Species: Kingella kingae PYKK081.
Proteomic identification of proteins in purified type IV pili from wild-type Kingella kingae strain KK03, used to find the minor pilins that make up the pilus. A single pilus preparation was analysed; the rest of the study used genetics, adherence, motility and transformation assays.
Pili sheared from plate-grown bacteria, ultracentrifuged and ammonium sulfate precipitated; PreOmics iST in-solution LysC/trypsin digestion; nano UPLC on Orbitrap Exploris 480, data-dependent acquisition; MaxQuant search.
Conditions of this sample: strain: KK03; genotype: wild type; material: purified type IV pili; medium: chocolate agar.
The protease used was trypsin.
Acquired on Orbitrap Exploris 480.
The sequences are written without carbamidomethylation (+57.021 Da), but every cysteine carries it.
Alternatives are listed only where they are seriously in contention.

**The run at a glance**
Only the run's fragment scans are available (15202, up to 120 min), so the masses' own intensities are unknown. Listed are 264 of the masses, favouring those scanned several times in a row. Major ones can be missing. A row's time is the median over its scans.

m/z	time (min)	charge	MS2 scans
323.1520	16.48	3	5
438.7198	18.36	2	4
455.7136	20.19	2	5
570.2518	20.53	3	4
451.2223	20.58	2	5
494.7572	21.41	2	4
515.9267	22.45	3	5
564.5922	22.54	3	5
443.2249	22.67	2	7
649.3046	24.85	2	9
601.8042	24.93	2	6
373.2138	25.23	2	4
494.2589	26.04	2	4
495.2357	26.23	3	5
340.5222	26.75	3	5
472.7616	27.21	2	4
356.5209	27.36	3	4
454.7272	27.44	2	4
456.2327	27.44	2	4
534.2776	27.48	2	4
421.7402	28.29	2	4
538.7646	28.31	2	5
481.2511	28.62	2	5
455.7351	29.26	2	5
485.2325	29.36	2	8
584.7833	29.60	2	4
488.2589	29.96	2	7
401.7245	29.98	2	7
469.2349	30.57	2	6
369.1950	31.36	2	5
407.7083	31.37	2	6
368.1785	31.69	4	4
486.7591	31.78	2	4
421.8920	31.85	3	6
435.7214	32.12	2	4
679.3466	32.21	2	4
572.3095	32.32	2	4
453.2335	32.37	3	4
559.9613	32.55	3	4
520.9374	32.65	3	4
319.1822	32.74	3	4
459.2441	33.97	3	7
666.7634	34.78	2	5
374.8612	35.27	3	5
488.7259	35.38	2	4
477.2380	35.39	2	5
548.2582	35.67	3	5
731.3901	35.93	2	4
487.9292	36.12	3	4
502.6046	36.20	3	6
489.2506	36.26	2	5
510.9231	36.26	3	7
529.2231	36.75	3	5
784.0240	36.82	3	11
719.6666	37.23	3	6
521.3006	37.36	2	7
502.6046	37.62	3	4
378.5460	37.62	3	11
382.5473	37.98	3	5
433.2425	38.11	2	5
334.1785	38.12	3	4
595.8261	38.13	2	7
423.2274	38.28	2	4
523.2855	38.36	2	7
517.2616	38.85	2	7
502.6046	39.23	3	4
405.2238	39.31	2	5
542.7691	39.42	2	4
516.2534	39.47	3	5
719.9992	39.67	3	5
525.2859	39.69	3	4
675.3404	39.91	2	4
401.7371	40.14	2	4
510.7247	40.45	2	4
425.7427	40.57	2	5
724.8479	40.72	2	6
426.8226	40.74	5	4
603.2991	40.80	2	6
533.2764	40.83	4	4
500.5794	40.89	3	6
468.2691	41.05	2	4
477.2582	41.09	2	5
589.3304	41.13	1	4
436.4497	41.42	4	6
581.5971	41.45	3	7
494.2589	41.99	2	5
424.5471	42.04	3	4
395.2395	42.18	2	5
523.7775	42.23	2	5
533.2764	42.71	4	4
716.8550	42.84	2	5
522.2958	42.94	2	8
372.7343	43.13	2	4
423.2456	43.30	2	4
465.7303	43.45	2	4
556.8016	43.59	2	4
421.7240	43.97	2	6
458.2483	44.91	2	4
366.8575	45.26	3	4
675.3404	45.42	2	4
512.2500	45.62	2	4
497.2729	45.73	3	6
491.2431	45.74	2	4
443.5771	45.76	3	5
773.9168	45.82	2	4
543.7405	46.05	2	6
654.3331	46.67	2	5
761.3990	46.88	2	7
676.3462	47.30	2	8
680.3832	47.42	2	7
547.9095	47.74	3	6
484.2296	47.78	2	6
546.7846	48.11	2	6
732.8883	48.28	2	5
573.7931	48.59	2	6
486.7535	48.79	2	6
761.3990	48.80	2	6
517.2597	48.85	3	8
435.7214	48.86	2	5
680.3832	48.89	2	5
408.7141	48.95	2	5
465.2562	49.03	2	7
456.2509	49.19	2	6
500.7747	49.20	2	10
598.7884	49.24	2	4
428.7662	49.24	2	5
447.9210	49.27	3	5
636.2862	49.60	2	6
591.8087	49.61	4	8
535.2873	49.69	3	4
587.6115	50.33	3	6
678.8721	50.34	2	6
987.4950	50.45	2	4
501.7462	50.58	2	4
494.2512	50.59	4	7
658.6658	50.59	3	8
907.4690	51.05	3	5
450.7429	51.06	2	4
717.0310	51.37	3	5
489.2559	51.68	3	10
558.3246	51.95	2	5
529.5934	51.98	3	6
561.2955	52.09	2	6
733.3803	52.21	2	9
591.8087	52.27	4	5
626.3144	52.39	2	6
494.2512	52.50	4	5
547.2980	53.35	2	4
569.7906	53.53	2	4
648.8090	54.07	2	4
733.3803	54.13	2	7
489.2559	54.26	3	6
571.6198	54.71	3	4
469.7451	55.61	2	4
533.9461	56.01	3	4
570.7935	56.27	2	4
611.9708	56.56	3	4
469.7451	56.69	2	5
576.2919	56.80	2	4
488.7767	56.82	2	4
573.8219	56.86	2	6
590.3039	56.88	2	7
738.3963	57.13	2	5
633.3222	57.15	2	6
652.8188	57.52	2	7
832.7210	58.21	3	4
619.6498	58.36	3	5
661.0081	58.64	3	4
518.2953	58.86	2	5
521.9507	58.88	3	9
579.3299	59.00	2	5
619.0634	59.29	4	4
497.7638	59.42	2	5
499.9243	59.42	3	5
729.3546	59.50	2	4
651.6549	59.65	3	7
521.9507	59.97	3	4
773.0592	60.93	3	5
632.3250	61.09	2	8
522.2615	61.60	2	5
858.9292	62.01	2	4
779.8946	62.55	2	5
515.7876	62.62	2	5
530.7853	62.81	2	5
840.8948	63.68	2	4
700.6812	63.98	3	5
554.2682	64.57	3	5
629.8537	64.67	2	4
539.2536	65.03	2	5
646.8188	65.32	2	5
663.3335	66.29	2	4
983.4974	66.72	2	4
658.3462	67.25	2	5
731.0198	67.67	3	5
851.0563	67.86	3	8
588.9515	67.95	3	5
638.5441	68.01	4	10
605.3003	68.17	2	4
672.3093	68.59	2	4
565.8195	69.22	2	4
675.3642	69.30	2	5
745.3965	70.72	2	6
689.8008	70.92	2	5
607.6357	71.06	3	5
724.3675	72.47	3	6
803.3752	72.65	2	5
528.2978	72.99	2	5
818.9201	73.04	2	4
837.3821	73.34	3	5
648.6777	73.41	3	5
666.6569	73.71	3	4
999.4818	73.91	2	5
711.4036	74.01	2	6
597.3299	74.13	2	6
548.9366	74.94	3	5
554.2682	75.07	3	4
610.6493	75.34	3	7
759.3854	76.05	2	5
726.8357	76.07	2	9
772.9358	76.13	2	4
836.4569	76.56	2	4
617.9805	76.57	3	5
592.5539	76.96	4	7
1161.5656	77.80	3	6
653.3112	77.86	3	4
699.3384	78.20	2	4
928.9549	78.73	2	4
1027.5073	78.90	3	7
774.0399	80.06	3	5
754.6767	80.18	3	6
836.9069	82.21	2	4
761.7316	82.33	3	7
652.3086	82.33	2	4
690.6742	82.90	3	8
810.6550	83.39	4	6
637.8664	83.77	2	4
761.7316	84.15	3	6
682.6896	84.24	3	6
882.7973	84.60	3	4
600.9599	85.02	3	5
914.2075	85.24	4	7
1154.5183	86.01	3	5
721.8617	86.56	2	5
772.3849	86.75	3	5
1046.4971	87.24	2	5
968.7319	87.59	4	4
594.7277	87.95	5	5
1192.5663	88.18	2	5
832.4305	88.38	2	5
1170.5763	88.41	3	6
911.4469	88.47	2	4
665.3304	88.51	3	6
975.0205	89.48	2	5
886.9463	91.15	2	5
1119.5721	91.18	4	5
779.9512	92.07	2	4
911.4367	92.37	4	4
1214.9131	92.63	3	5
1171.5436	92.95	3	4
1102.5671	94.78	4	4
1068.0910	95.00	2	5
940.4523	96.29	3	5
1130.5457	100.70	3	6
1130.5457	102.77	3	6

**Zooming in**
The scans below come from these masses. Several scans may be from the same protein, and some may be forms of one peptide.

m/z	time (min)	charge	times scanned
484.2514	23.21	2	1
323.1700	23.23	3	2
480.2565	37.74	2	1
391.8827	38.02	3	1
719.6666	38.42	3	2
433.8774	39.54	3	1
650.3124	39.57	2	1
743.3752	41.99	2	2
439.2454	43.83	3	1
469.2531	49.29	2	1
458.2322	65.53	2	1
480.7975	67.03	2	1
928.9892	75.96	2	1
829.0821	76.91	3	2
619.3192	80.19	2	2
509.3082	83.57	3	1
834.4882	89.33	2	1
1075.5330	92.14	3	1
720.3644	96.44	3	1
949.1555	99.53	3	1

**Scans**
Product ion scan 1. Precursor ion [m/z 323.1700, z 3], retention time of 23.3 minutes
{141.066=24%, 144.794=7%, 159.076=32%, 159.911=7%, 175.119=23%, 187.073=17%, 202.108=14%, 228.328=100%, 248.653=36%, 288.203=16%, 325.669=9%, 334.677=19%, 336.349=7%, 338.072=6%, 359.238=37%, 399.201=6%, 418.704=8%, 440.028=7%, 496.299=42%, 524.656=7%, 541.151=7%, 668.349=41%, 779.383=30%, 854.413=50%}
Best match: IGEGDHAIR - confident
Protein: Lipoprotein (NCTC10529_01688, A0AAX2J560)
Fragment annotation:
mz,ion
854.41,y8+
496.30,y4+
668.35,y6+
359.24,y3+
248.65,y4++
159.08,GE-CO internal
779.38,y7-H2O+
175.12,y1+
334.68,y6++
187.07,GE internal
288.20,y2+
325.67,y6-H2O++
418.70,y8-H2O++
399.20,y7++

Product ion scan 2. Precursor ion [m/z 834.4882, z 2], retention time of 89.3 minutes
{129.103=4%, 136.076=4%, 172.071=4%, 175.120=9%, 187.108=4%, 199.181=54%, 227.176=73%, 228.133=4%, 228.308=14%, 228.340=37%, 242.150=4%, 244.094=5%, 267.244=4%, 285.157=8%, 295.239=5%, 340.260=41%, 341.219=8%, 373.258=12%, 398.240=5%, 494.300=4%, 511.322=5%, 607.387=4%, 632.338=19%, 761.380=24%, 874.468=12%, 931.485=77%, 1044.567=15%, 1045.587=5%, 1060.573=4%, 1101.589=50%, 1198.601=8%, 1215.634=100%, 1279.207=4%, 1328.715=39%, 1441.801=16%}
Best match: LILINGLGLESGDVVR - confident
Protein: Saliva-binding protein (ssaB, A0AAX2J2B4)
Fragment annotation:
mz,ion
1215.63,y12+
931.49,y9+
227.18,b2+
199.18,a2+
1101.59,y11+
340.26,b3+
1328.72,y13+
761.38,y7+
632.34,y6+
1441.80,y14+
1044.57,y10+
373.26,y3+
874.47,y8+
175.12,y1+
1198.60,y12-NH3+
341.22,LIN internal
285.16,ING internal
398.24,LING internal
228.13,IN internal
172.07,NG internal
607.39,b6-NH3+

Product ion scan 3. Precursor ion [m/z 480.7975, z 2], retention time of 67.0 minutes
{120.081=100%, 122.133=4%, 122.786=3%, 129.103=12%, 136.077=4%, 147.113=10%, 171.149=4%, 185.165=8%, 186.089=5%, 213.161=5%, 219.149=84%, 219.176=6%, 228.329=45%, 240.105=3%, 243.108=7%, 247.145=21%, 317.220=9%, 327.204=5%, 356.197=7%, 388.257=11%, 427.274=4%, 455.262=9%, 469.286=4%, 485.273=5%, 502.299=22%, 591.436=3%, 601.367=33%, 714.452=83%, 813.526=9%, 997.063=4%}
Best match: FVIVNAGLK - confident
Protein: 30S ribosomal protein S1 (rpsA, A0AAX2J4W9)
Fragment annotation:
mz,ion
120.08,immonium F
219.15,a2+
714.45,y7+
601.37,y6+
502.30,y5+
247.15,b2+
129.10,y1-H2O+
388.26,y4+
147.11,y1+
813.53,y8+
317.22,y3+
185.17,VI-CO internal
243.11,NAG internal
485.27,y5-NH3+
327.20,IVN internal
186.09,NA internal
213.16,VI internal

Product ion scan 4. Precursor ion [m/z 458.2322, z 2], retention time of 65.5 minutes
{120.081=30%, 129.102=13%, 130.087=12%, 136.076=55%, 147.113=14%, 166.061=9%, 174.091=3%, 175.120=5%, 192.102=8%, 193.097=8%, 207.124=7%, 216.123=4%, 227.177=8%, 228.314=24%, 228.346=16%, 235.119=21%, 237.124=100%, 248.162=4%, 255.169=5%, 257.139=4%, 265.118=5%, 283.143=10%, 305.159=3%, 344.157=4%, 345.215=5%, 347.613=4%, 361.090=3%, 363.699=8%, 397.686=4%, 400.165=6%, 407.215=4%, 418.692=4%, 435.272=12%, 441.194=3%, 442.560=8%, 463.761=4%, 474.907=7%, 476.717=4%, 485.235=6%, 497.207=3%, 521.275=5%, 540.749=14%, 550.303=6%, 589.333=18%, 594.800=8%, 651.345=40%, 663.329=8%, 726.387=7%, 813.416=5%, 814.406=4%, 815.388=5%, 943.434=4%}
Best match: TYTDLFR - confident
Protein: Saliva-binding protein (ssaB, A0AAX2J2B4)
Fragment annotation:
mz,ion
237.12,a2+
136.08,immonium Y
651.35,y5+
120.08,immonium F
435.27,y3+
550.30,y4+
175.12,y1+
265.12,b2+
814.41,y6+
305.16,y2-NH3+

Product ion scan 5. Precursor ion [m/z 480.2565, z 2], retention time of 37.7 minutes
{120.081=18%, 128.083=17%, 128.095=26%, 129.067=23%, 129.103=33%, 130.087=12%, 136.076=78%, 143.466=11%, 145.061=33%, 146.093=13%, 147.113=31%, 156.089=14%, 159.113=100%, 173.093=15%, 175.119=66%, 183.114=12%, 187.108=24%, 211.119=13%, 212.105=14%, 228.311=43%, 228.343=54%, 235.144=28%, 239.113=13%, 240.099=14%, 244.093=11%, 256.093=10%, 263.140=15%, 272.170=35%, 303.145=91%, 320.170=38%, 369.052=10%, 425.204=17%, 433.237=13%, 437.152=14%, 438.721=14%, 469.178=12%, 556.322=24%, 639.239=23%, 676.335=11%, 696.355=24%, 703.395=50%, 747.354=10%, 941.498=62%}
Best match: QQFNAVPR - likely
Protein: Saliva-binding protein (ssaB, A0AAX2J2B4), if the peptide is right
Fragment annotation:
mz,ion
175.12,y1+
703.40,y6+
272.17,y2+
556.32,y5+
120.08,immonium F
240.10,b2-NH3+
239.11,b2-H2O+

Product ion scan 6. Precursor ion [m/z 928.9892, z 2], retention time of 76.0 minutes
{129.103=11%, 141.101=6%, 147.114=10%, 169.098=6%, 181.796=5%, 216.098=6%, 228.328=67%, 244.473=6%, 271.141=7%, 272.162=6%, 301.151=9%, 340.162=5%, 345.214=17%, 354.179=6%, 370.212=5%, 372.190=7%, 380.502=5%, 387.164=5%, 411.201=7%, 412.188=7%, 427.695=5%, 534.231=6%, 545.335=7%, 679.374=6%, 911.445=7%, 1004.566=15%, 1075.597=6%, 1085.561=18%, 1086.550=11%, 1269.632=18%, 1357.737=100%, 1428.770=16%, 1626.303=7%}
Best match: AAQSAAPANAGTTSLGDLLK - probable
Protein: 30S ribosomal protein S1 (rpsA, A0AAX2J4W9)
Fragment annotation:
mz,ion
1357.74,y14+
1428.77,y15+
1004.57,y10+
129.10,y1-H2O+
147.11,y1+
271.14,b3+
412.19,b5-NH3+
545.34,y5+
411.20,b5-H2O+
1075.60,y11+
679.37,y14++
354.18,APAN internal
141.10,AP-CO internal
216.10,QS internal
169.10,AP internal
340.16,b4-H2O+

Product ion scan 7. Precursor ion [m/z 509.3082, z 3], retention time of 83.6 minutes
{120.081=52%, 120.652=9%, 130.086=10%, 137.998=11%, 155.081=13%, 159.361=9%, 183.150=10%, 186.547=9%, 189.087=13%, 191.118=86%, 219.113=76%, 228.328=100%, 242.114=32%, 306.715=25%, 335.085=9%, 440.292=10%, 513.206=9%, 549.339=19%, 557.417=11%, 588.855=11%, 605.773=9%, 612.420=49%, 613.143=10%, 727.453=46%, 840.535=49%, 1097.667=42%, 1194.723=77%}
Best match: AFLPGSLLDVRPIK - probable
Protein: 30S ribosomal protein S1 (rpsA, A0AAX2J4W9)
Fragment annotation:
mz,ion
191.12,a2+
1194.72,y11+
219.11,b2+
120.08,immonium F
612.42,y5+
840.54,y7+
727.45,y6+
1097.67,y10+
242.11,PGS internal
306.72,y5++
549.34,y10++
155.08,PG internal
588.86,y11-H2O++
130.09,y1-NH3+

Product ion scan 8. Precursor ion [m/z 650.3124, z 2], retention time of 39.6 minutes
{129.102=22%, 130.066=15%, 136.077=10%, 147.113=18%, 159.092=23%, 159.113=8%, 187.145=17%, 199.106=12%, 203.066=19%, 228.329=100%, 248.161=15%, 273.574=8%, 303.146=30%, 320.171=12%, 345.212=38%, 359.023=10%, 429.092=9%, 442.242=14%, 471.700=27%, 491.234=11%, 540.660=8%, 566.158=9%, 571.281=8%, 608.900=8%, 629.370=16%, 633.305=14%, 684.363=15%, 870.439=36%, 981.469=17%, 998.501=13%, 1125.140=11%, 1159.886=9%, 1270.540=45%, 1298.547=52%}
Best match: SDVQDALEHSAK - confident
Protein: Lipoprotein (NCTC10529_01688, A0AAX2J560)
Fragment annotation:
mz,ion
870.44,y8+
129.10,y1-H2O+
203.07,b2+
147.11,y1+
981.47,y9-NH3+
684.36,y6+
442.24,y4+
998.50,y9+
491.23,y9-NH3++
571.28,y5+

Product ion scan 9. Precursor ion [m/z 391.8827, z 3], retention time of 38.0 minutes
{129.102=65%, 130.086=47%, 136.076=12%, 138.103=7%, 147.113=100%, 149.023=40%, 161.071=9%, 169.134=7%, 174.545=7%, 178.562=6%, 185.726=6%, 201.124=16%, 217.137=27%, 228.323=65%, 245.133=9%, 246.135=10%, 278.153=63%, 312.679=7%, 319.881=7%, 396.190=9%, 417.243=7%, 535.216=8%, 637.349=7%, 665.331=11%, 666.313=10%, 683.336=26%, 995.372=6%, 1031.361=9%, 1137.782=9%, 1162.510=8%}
Best match: no reliable match

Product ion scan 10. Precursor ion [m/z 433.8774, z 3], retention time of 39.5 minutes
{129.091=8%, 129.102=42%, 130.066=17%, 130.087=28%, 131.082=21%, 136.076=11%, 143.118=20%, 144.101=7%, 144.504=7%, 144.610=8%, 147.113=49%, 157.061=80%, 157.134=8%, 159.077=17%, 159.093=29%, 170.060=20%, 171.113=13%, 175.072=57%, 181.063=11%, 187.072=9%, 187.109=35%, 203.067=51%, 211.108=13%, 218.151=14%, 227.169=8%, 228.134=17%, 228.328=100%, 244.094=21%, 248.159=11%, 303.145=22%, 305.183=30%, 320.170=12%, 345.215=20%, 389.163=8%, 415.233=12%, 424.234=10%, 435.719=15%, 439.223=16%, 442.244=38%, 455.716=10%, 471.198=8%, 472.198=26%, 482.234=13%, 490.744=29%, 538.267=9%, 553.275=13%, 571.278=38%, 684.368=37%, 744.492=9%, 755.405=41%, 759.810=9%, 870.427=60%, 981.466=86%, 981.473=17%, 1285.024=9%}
The same neutral mass as scan 8, at another charge and at about the same time. The peaks in common include scan 8's b2+, y1+, y4+, y5+, y6+ and y8+.
Best match: SDVQDALEHSAK - confident
Protein: Lipoprotein (NCTC10529_01688, A0AAX2J560)
Fragment annotation:
mz,ion
981.47,y9-NH3+
870.43,y8+
175.07,a2+
203.07,b2+
147.11,y1+
129.10,y1-H2O+
755.41,y7+
442.24,y4+
571.28,y5+
684.37,y6+
305.18,y3+
490.74,y9-H2O++
130.09,y1-NH3+
131.08,SA-CO internal
244.09,QD internal
228.13,VQ internal
159.08,SA internal
435.72,y8++
218.15,y2+
553.28,y5-H2O+
424.23,y4-H2O+
187.07,DA internal

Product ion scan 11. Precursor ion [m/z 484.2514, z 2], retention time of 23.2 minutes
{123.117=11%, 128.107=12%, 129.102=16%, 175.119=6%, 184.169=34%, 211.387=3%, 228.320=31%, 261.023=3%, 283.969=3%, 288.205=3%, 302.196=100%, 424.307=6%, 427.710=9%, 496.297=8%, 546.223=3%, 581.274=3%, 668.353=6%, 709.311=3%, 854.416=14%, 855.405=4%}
The same neutral mass as scan 1, at another charge and at about the same time. Recurring here: scan 1's y1+, y2+, y4+, y6+ and y8+.
Best match: IGEGDHAIR - confident
Protein: Lipoprotein (NCTC10529_01688, A0AAX2J560)
Fragment annotation:
mz,ion
854.42,y8+
427.71,y8++
496.30,y4+
175.12,y1+
668.35,y6+
288.21,y2+

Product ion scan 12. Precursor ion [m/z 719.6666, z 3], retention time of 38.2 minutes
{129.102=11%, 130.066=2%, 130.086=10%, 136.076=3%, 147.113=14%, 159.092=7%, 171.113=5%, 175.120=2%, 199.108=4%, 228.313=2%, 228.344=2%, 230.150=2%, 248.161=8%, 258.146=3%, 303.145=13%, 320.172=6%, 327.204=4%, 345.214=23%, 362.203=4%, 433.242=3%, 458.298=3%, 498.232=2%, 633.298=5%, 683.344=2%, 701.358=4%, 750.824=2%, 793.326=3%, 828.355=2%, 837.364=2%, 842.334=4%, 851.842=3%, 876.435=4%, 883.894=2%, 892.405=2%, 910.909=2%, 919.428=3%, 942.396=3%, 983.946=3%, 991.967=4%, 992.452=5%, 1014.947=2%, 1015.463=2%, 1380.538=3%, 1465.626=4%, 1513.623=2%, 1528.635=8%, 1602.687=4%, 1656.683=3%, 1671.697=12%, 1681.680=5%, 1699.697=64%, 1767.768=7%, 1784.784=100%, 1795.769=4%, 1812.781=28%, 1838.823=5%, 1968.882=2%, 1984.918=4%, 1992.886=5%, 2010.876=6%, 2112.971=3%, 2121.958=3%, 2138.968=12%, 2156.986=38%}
Best match: no peptide assigned

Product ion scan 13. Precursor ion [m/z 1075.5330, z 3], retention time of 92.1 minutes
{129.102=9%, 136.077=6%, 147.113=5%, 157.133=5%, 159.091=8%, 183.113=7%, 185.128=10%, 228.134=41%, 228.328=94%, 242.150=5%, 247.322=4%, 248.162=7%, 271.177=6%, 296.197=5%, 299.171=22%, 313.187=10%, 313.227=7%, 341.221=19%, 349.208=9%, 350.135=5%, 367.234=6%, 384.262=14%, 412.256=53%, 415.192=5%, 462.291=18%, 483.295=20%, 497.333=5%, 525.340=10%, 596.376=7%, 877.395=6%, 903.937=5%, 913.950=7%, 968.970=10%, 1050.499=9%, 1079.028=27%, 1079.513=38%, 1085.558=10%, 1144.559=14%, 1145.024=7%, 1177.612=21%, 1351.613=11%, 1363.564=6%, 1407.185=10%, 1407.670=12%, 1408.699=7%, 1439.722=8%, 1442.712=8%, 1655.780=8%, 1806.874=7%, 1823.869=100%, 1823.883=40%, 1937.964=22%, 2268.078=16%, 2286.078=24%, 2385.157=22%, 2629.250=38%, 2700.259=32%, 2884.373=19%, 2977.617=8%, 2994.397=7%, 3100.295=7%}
Best match: GAVIALADEVEGYLPASEFDSERVEDLTTK - confident
Protein: 30S ribosomal protein S1 (rpsA, A0AAX2J4W9)
Fragment annotation:
mz,ion
1823.87,y16+
412.26,b5+
228.13,b3+
2629.25,y23+
2700.26,y24+
1079.03,y19++
2286.08,y20+
2385.16,y21+
1177.61,y10+
341.22,b4+
2884.37,y26+
462.29,y4+
2268.08,y20-H2O+
384.26,a5+
968.97,y17++
185.13,IA internal
525.34,b6+
1407.19,y25++
349.21,y3+
129.10,y1-H2O+
1050.50,y18++
1439.72,y12+
1442.71,y26++
1655.78,y14+
596.38,b7+
1806.87,y16-NH3+
313.23,a4+
248.16,y2+
136.08,immonium Y
157.13,IA-CO internal
350.14,EGY internal
147.11,y1+
903.94,y16-NH3++

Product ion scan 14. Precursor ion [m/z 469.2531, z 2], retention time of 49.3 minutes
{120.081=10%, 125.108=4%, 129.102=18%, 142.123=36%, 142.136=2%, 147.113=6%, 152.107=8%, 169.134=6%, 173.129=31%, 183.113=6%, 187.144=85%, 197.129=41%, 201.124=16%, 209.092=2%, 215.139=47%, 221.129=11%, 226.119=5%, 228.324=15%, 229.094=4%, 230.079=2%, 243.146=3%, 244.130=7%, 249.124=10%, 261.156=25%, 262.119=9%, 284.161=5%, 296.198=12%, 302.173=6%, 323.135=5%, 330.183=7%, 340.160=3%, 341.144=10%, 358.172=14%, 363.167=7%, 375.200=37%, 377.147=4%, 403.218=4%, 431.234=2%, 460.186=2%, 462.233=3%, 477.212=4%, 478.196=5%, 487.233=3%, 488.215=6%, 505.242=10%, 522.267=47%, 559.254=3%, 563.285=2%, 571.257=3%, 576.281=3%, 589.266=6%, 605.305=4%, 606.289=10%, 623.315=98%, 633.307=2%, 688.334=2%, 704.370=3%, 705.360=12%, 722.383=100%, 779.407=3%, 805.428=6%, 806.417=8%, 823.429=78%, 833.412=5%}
Best match: no confident match

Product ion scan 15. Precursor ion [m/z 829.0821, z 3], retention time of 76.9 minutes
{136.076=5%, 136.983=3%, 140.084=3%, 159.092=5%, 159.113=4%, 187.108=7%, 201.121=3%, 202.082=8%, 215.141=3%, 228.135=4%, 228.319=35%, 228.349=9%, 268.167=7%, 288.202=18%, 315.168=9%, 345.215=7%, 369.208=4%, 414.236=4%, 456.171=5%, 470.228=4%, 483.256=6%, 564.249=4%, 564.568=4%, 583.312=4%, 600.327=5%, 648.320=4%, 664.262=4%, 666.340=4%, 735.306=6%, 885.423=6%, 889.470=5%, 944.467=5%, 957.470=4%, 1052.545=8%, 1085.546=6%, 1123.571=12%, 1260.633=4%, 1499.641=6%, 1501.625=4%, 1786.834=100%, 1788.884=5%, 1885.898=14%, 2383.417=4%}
Best match: VSVSNLVPADGDAHAYQLTSGDIR - probable
Protein: Saliva-binding protein (ssaB, A0AAX2J2B4)
Fragment annotation:
mz,ion
1786.83,y17+
288.20,y2+
1885.90,y18+
1123.57,y10+
315.17,SNL internal
1052.55,y9+
202.08,SN internal
268.17,b3-H2O+
187.11,b2+
600.33,b6+
456.17,PADGD internal
889.47,y8+
136.08,immonium Y
583.31,b6-NH3+
1260.63,y11+
648.32,y6+
414.24,VSNL internal
159.11,a2+
228.14,NL internal
470.23,b5-NH3+
666.34,y12++
215.14,LT internal

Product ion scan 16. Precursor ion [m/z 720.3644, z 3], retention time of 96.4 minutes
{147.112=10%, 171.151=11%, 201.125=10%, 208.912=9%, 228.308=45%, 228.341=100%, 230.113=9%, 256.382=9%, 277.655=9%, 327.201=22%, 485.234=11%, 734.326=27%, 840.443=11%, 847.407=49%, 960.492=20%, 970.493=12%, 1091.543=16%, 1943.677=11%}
Best match: VVQLGDEVEVMILDIDEDK - probable
Protein: 30S ribosomal protein S1 (rpsA, A0AAX2J4W9)
Fragment annotation:
mz,ion
847.41,y7+
734.33,y6+
327.20,b3+
960.49,y8+
1091.54,y9+
171.15,a2+
840.44,b8+
147.11,y1+

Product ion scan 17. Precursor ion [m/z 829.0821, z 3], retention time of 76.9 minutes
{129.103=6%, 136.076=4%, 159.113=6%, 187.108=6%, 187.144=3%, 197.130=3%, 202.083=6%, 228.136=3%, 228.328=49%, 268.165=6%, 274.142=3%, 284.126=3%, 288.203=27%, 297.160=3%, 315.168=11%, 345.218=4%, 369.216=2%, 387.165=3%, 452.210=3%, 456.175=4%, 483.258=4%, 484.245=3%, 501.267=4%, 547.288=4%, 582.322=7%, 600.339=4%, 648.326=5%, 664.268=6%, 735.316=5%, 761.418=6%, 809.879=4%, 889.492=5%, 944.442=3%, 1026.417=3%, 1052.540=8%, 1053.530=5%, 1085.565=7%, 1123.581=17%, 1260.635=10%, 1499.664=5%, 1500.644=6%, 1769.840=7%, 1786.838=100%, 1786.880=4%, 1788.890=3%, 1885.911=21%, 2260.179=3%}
The same precursor as scan 15 and at about the same time. Shared peaks include scan 15's b6+, y2+, y6+, y9+, y10+, y11+, y17+ and y18+.
Best match: VSVSNLVPADGDAHAYQLTSGDIR - probable
Protein: Saliva-binding protein (ssaB, A0AAX2J2B4)
Fragment annotation:
mz,ion
1786.84,y17+
288.20,y2+
1885.91,y18+
1123.58,y10+
315.17,SNL internal
1260.64,y11+
1052.54,y9+
582.32,b6-H2O+
159.11,a2+
202.08,SN internal
187.11,b2+
268.17,b3-H2O+
761.42,y7+
648.33,y6+
456.18,PADGD internal
547.29,y5+
136.08,immonium Y
809.88,y15++
600.34,b6+
274.14,y5++
197.13,VP internal
284.13,PAD internal
228.14,NL internal

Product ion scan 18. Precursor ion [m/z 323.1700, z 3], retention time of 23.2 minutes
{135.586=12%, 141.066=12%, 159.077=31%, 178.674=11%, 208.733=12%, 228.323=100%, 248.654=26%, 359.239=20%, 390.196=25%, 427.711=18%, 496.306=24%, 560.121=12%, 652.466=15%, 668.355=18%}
Same precursor as scan 1 and at about the same time. Recurring here: scan 1's y3+, y4+, y4++ and y6+.
Best match: IGEGDHAIR - confident
Protein: Lipoprotein (NCTC10529_01688, A0AAX2J560)
Fragment annotation:
mz,ion
248.65,y4++
390.20,y7-H2O++
496.31,y4+
359.24,y3+
668.36,y6+
427.71,y8++

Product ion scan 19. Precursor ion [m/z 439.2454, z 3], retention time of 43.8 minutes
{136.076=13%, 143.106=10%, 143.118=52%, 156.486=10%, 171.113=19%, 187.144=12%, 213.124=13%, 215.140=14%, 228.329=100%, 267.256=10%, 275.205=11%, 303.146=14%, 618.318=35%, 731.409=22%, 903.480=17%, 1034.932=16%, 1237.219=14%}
Best match: AVLEATLGEERK - probable
Protein: 30S ribosomal protein S1 (rpsA, A0AAX2J4W9)
Fragment annotation:
mz,ion
143.12,a2+
618.32,y5+
731.41,y6+
171.11,b2+
903.48,y8+

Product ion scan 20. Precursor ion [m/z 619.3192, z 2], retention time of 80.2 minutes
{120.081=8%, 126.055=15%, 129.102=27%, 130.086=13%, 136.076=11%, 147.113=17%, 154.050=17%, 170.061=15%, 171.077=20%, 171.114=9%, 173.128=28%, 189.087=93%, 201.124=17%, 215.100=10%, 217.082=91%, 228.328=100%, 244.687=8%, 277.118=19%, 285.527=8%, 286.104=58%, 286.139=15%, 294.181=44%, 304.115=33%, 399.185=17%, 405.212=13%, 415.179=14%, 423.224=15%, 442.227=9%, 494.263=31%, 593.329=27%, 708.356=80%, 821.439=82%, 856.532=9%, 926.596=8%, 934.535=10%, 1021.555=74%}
Best match: SESLIDVAEFK - confident
Protein: 30S ribosomal protein S1 (rpsA, A0AAX2J4W9)
Fragment annotation:
mz,ion
189.09,a2+
217.08,b2+
821.44,y7+
708.36,y6+
1021.56,y9+
286.10,b3-H2O+
294.18,y2+
304.12,b3+
494.26,y4+
173.13,SL-CO internal
593.33,y5+
129.10,y1-H2O+
277.12,EF internal
399.19,b4-H2O+
147.11,y1+
201.12,SL internal
286.14,DVA internal
423.22,y3+
405.21,y3-H2O+
130.09,y1-NH3+
171.11,VA internal
120.08,immonium F

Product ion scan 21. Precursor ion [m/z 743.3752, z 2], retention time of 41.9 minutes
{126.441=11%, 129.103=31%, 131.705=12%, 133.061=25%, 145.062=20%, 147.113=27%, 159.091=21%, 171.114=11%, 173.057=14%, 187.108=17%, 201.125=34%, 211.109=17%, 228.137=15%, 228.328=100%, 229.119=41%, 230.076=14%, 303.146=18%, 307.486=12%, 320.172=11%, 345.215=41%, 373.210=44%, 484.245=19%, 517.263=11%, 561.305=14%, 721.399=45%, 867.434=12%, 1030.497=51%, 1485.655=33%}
Best match: EVVQETQAVEPEK - probable
Protein: Glycerol-3-phosphate acyltransferase (plsY, A0AAX2J5K6)
Fragment annotation:
mz,ion
1030.50,y9+
373.21,y3+
229.12,b2+
201.13,a2+
129.10,y1-H2O+
147.11,y1+
484.25,y4-H2O+
211.11,b2-H2O+
867.43,b8-H2O+

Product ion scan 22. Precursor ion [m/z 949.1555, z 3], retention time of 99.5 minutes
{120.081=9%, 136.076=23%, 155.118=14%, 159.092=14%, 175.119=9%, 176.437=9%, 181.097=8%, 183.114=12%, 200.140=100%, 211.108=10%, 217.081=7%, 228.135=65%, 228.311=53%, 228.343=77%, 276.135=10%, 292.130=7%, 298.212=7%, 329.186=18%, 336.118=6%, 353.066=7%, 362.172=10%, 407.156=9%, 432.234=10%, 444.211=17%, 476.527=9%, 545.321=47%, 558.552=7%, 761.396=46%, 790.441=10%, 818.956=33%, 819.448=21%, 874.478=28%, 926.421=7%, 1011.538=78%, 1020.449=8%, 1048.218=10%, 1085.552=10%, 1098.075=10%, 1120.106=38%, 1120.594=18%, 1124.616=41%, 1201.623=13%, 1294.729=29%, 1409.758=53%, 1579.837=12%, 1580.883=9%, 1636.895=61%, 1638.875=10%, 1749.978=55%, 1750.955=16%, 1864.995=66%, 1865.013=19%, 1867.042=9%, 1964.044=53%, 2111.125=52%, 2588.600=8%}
Best match: NLTDYGAFVDLGGIDGLLHITDLAWR - confident
Protein: 30S ribosomal protein S1 (rpsA, A0AAX2J4W9)
Fragment annotation:
mz,ion
200.14,a2+
1011.54,y8+
1865.00,y17+
228.14,b2+
1636.90,y15+
1749.98,y16+
1409.76,y12+
1964.04,y18+
2111.13,y19+
545.32,y4+
761.40,y6+
1124.62,y9+
1120.11,y21++
818.96,y15++
1294.73,y11+
874.48,y7+
136.08,immonium Y
329.19,b3+
444.21,b4+
159.09,immonium W
1201.62,y22++
1579.84,y14+
211.11,b2-NH3+
362.17,FVD internal
432.23,y3+
276.14,GAF internal
790.44,y14++
120.08,immonium F
407.16,DYGA internal
175.12,y1+
292.13,YGA internal
217.08,TD internal
336.12,DYG internal

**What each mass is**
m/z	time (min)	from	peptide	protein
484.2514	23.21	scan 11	IGEGDHAIR	Lipoprotein (A0AAX2J560)
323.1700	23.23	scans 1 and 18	IGEGDHAIR	Lipoprotein (A0AAX2J560)
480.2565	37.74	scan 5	QQFNAVPR (uncertain)	ssaB, if the peptide is right
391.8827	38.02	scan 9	unassigned	-
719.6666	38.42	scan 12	unassigned	-
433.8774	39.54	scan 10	SDVQDALEHSAK	Lipoprotein (A0AAX2J560)
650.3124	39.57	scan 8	SDVQDALEHSAK	Lipoprotein (A0AAX2J560)
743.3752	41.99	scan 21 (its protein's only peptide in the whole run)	EVVQETQAVEPEK	plsY (rests on one peptide)
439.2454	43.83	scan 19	AVLEATLGEERK	rpsA
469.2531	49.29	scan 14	unassigned	-
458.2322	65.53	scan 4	TYTDLFR	ssaB
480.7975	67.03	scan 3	FVIVNAGLK	rpsA
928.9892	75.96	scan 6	AAQSAAPANAGTTSLGDLLK	rpsA
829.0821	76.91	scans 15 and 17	VSVSNLVPADGDAHAYQLTSGDIR	ssaB
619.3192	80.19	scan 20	SESLIDVAEFK	rpsA
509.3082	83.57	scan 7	AFLPGSLLDVRPIK	rpsA
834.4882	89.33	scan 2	LILINGLGLESGDVVR	ssaB
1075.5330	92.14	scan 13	GAVIALADEVEGYLPASEFDSERVEDLTTK	rpsA
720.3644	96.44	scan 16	VVQLGDEVEVMILDIDEDK	rpsA
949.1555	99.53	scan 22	NLTDYGAFVDLGGIDGLLHITDLAWR	rpsA

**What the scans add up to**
- Scans 1, 8, 10, 11 and 18: 2 peptides of Lipoprotein (NCTC10529_01688, A0AAX2J560). These scans cover residues 25-36 and 103-111 of its 214 residues.
- Scans 2, 4, 15 and 17: 3 peptides of Saliva-binding protein (ssaB, A0AAX2J2B4). These scans cover residues 44-67, 74-89 and 286-292 of its 303 residues. Scan 5 may belong here too.
- Scans 3, 6, 7, 13, 16, 19, 20 and 22: 8 peptides of 30S ribosomal protein S1 (rpsA, A0AAX2J4W9). These scans cover residues 34-53, 128-141, 171-182, 200-225, 320-338, 464-493 and 532-551 of its 557 residues.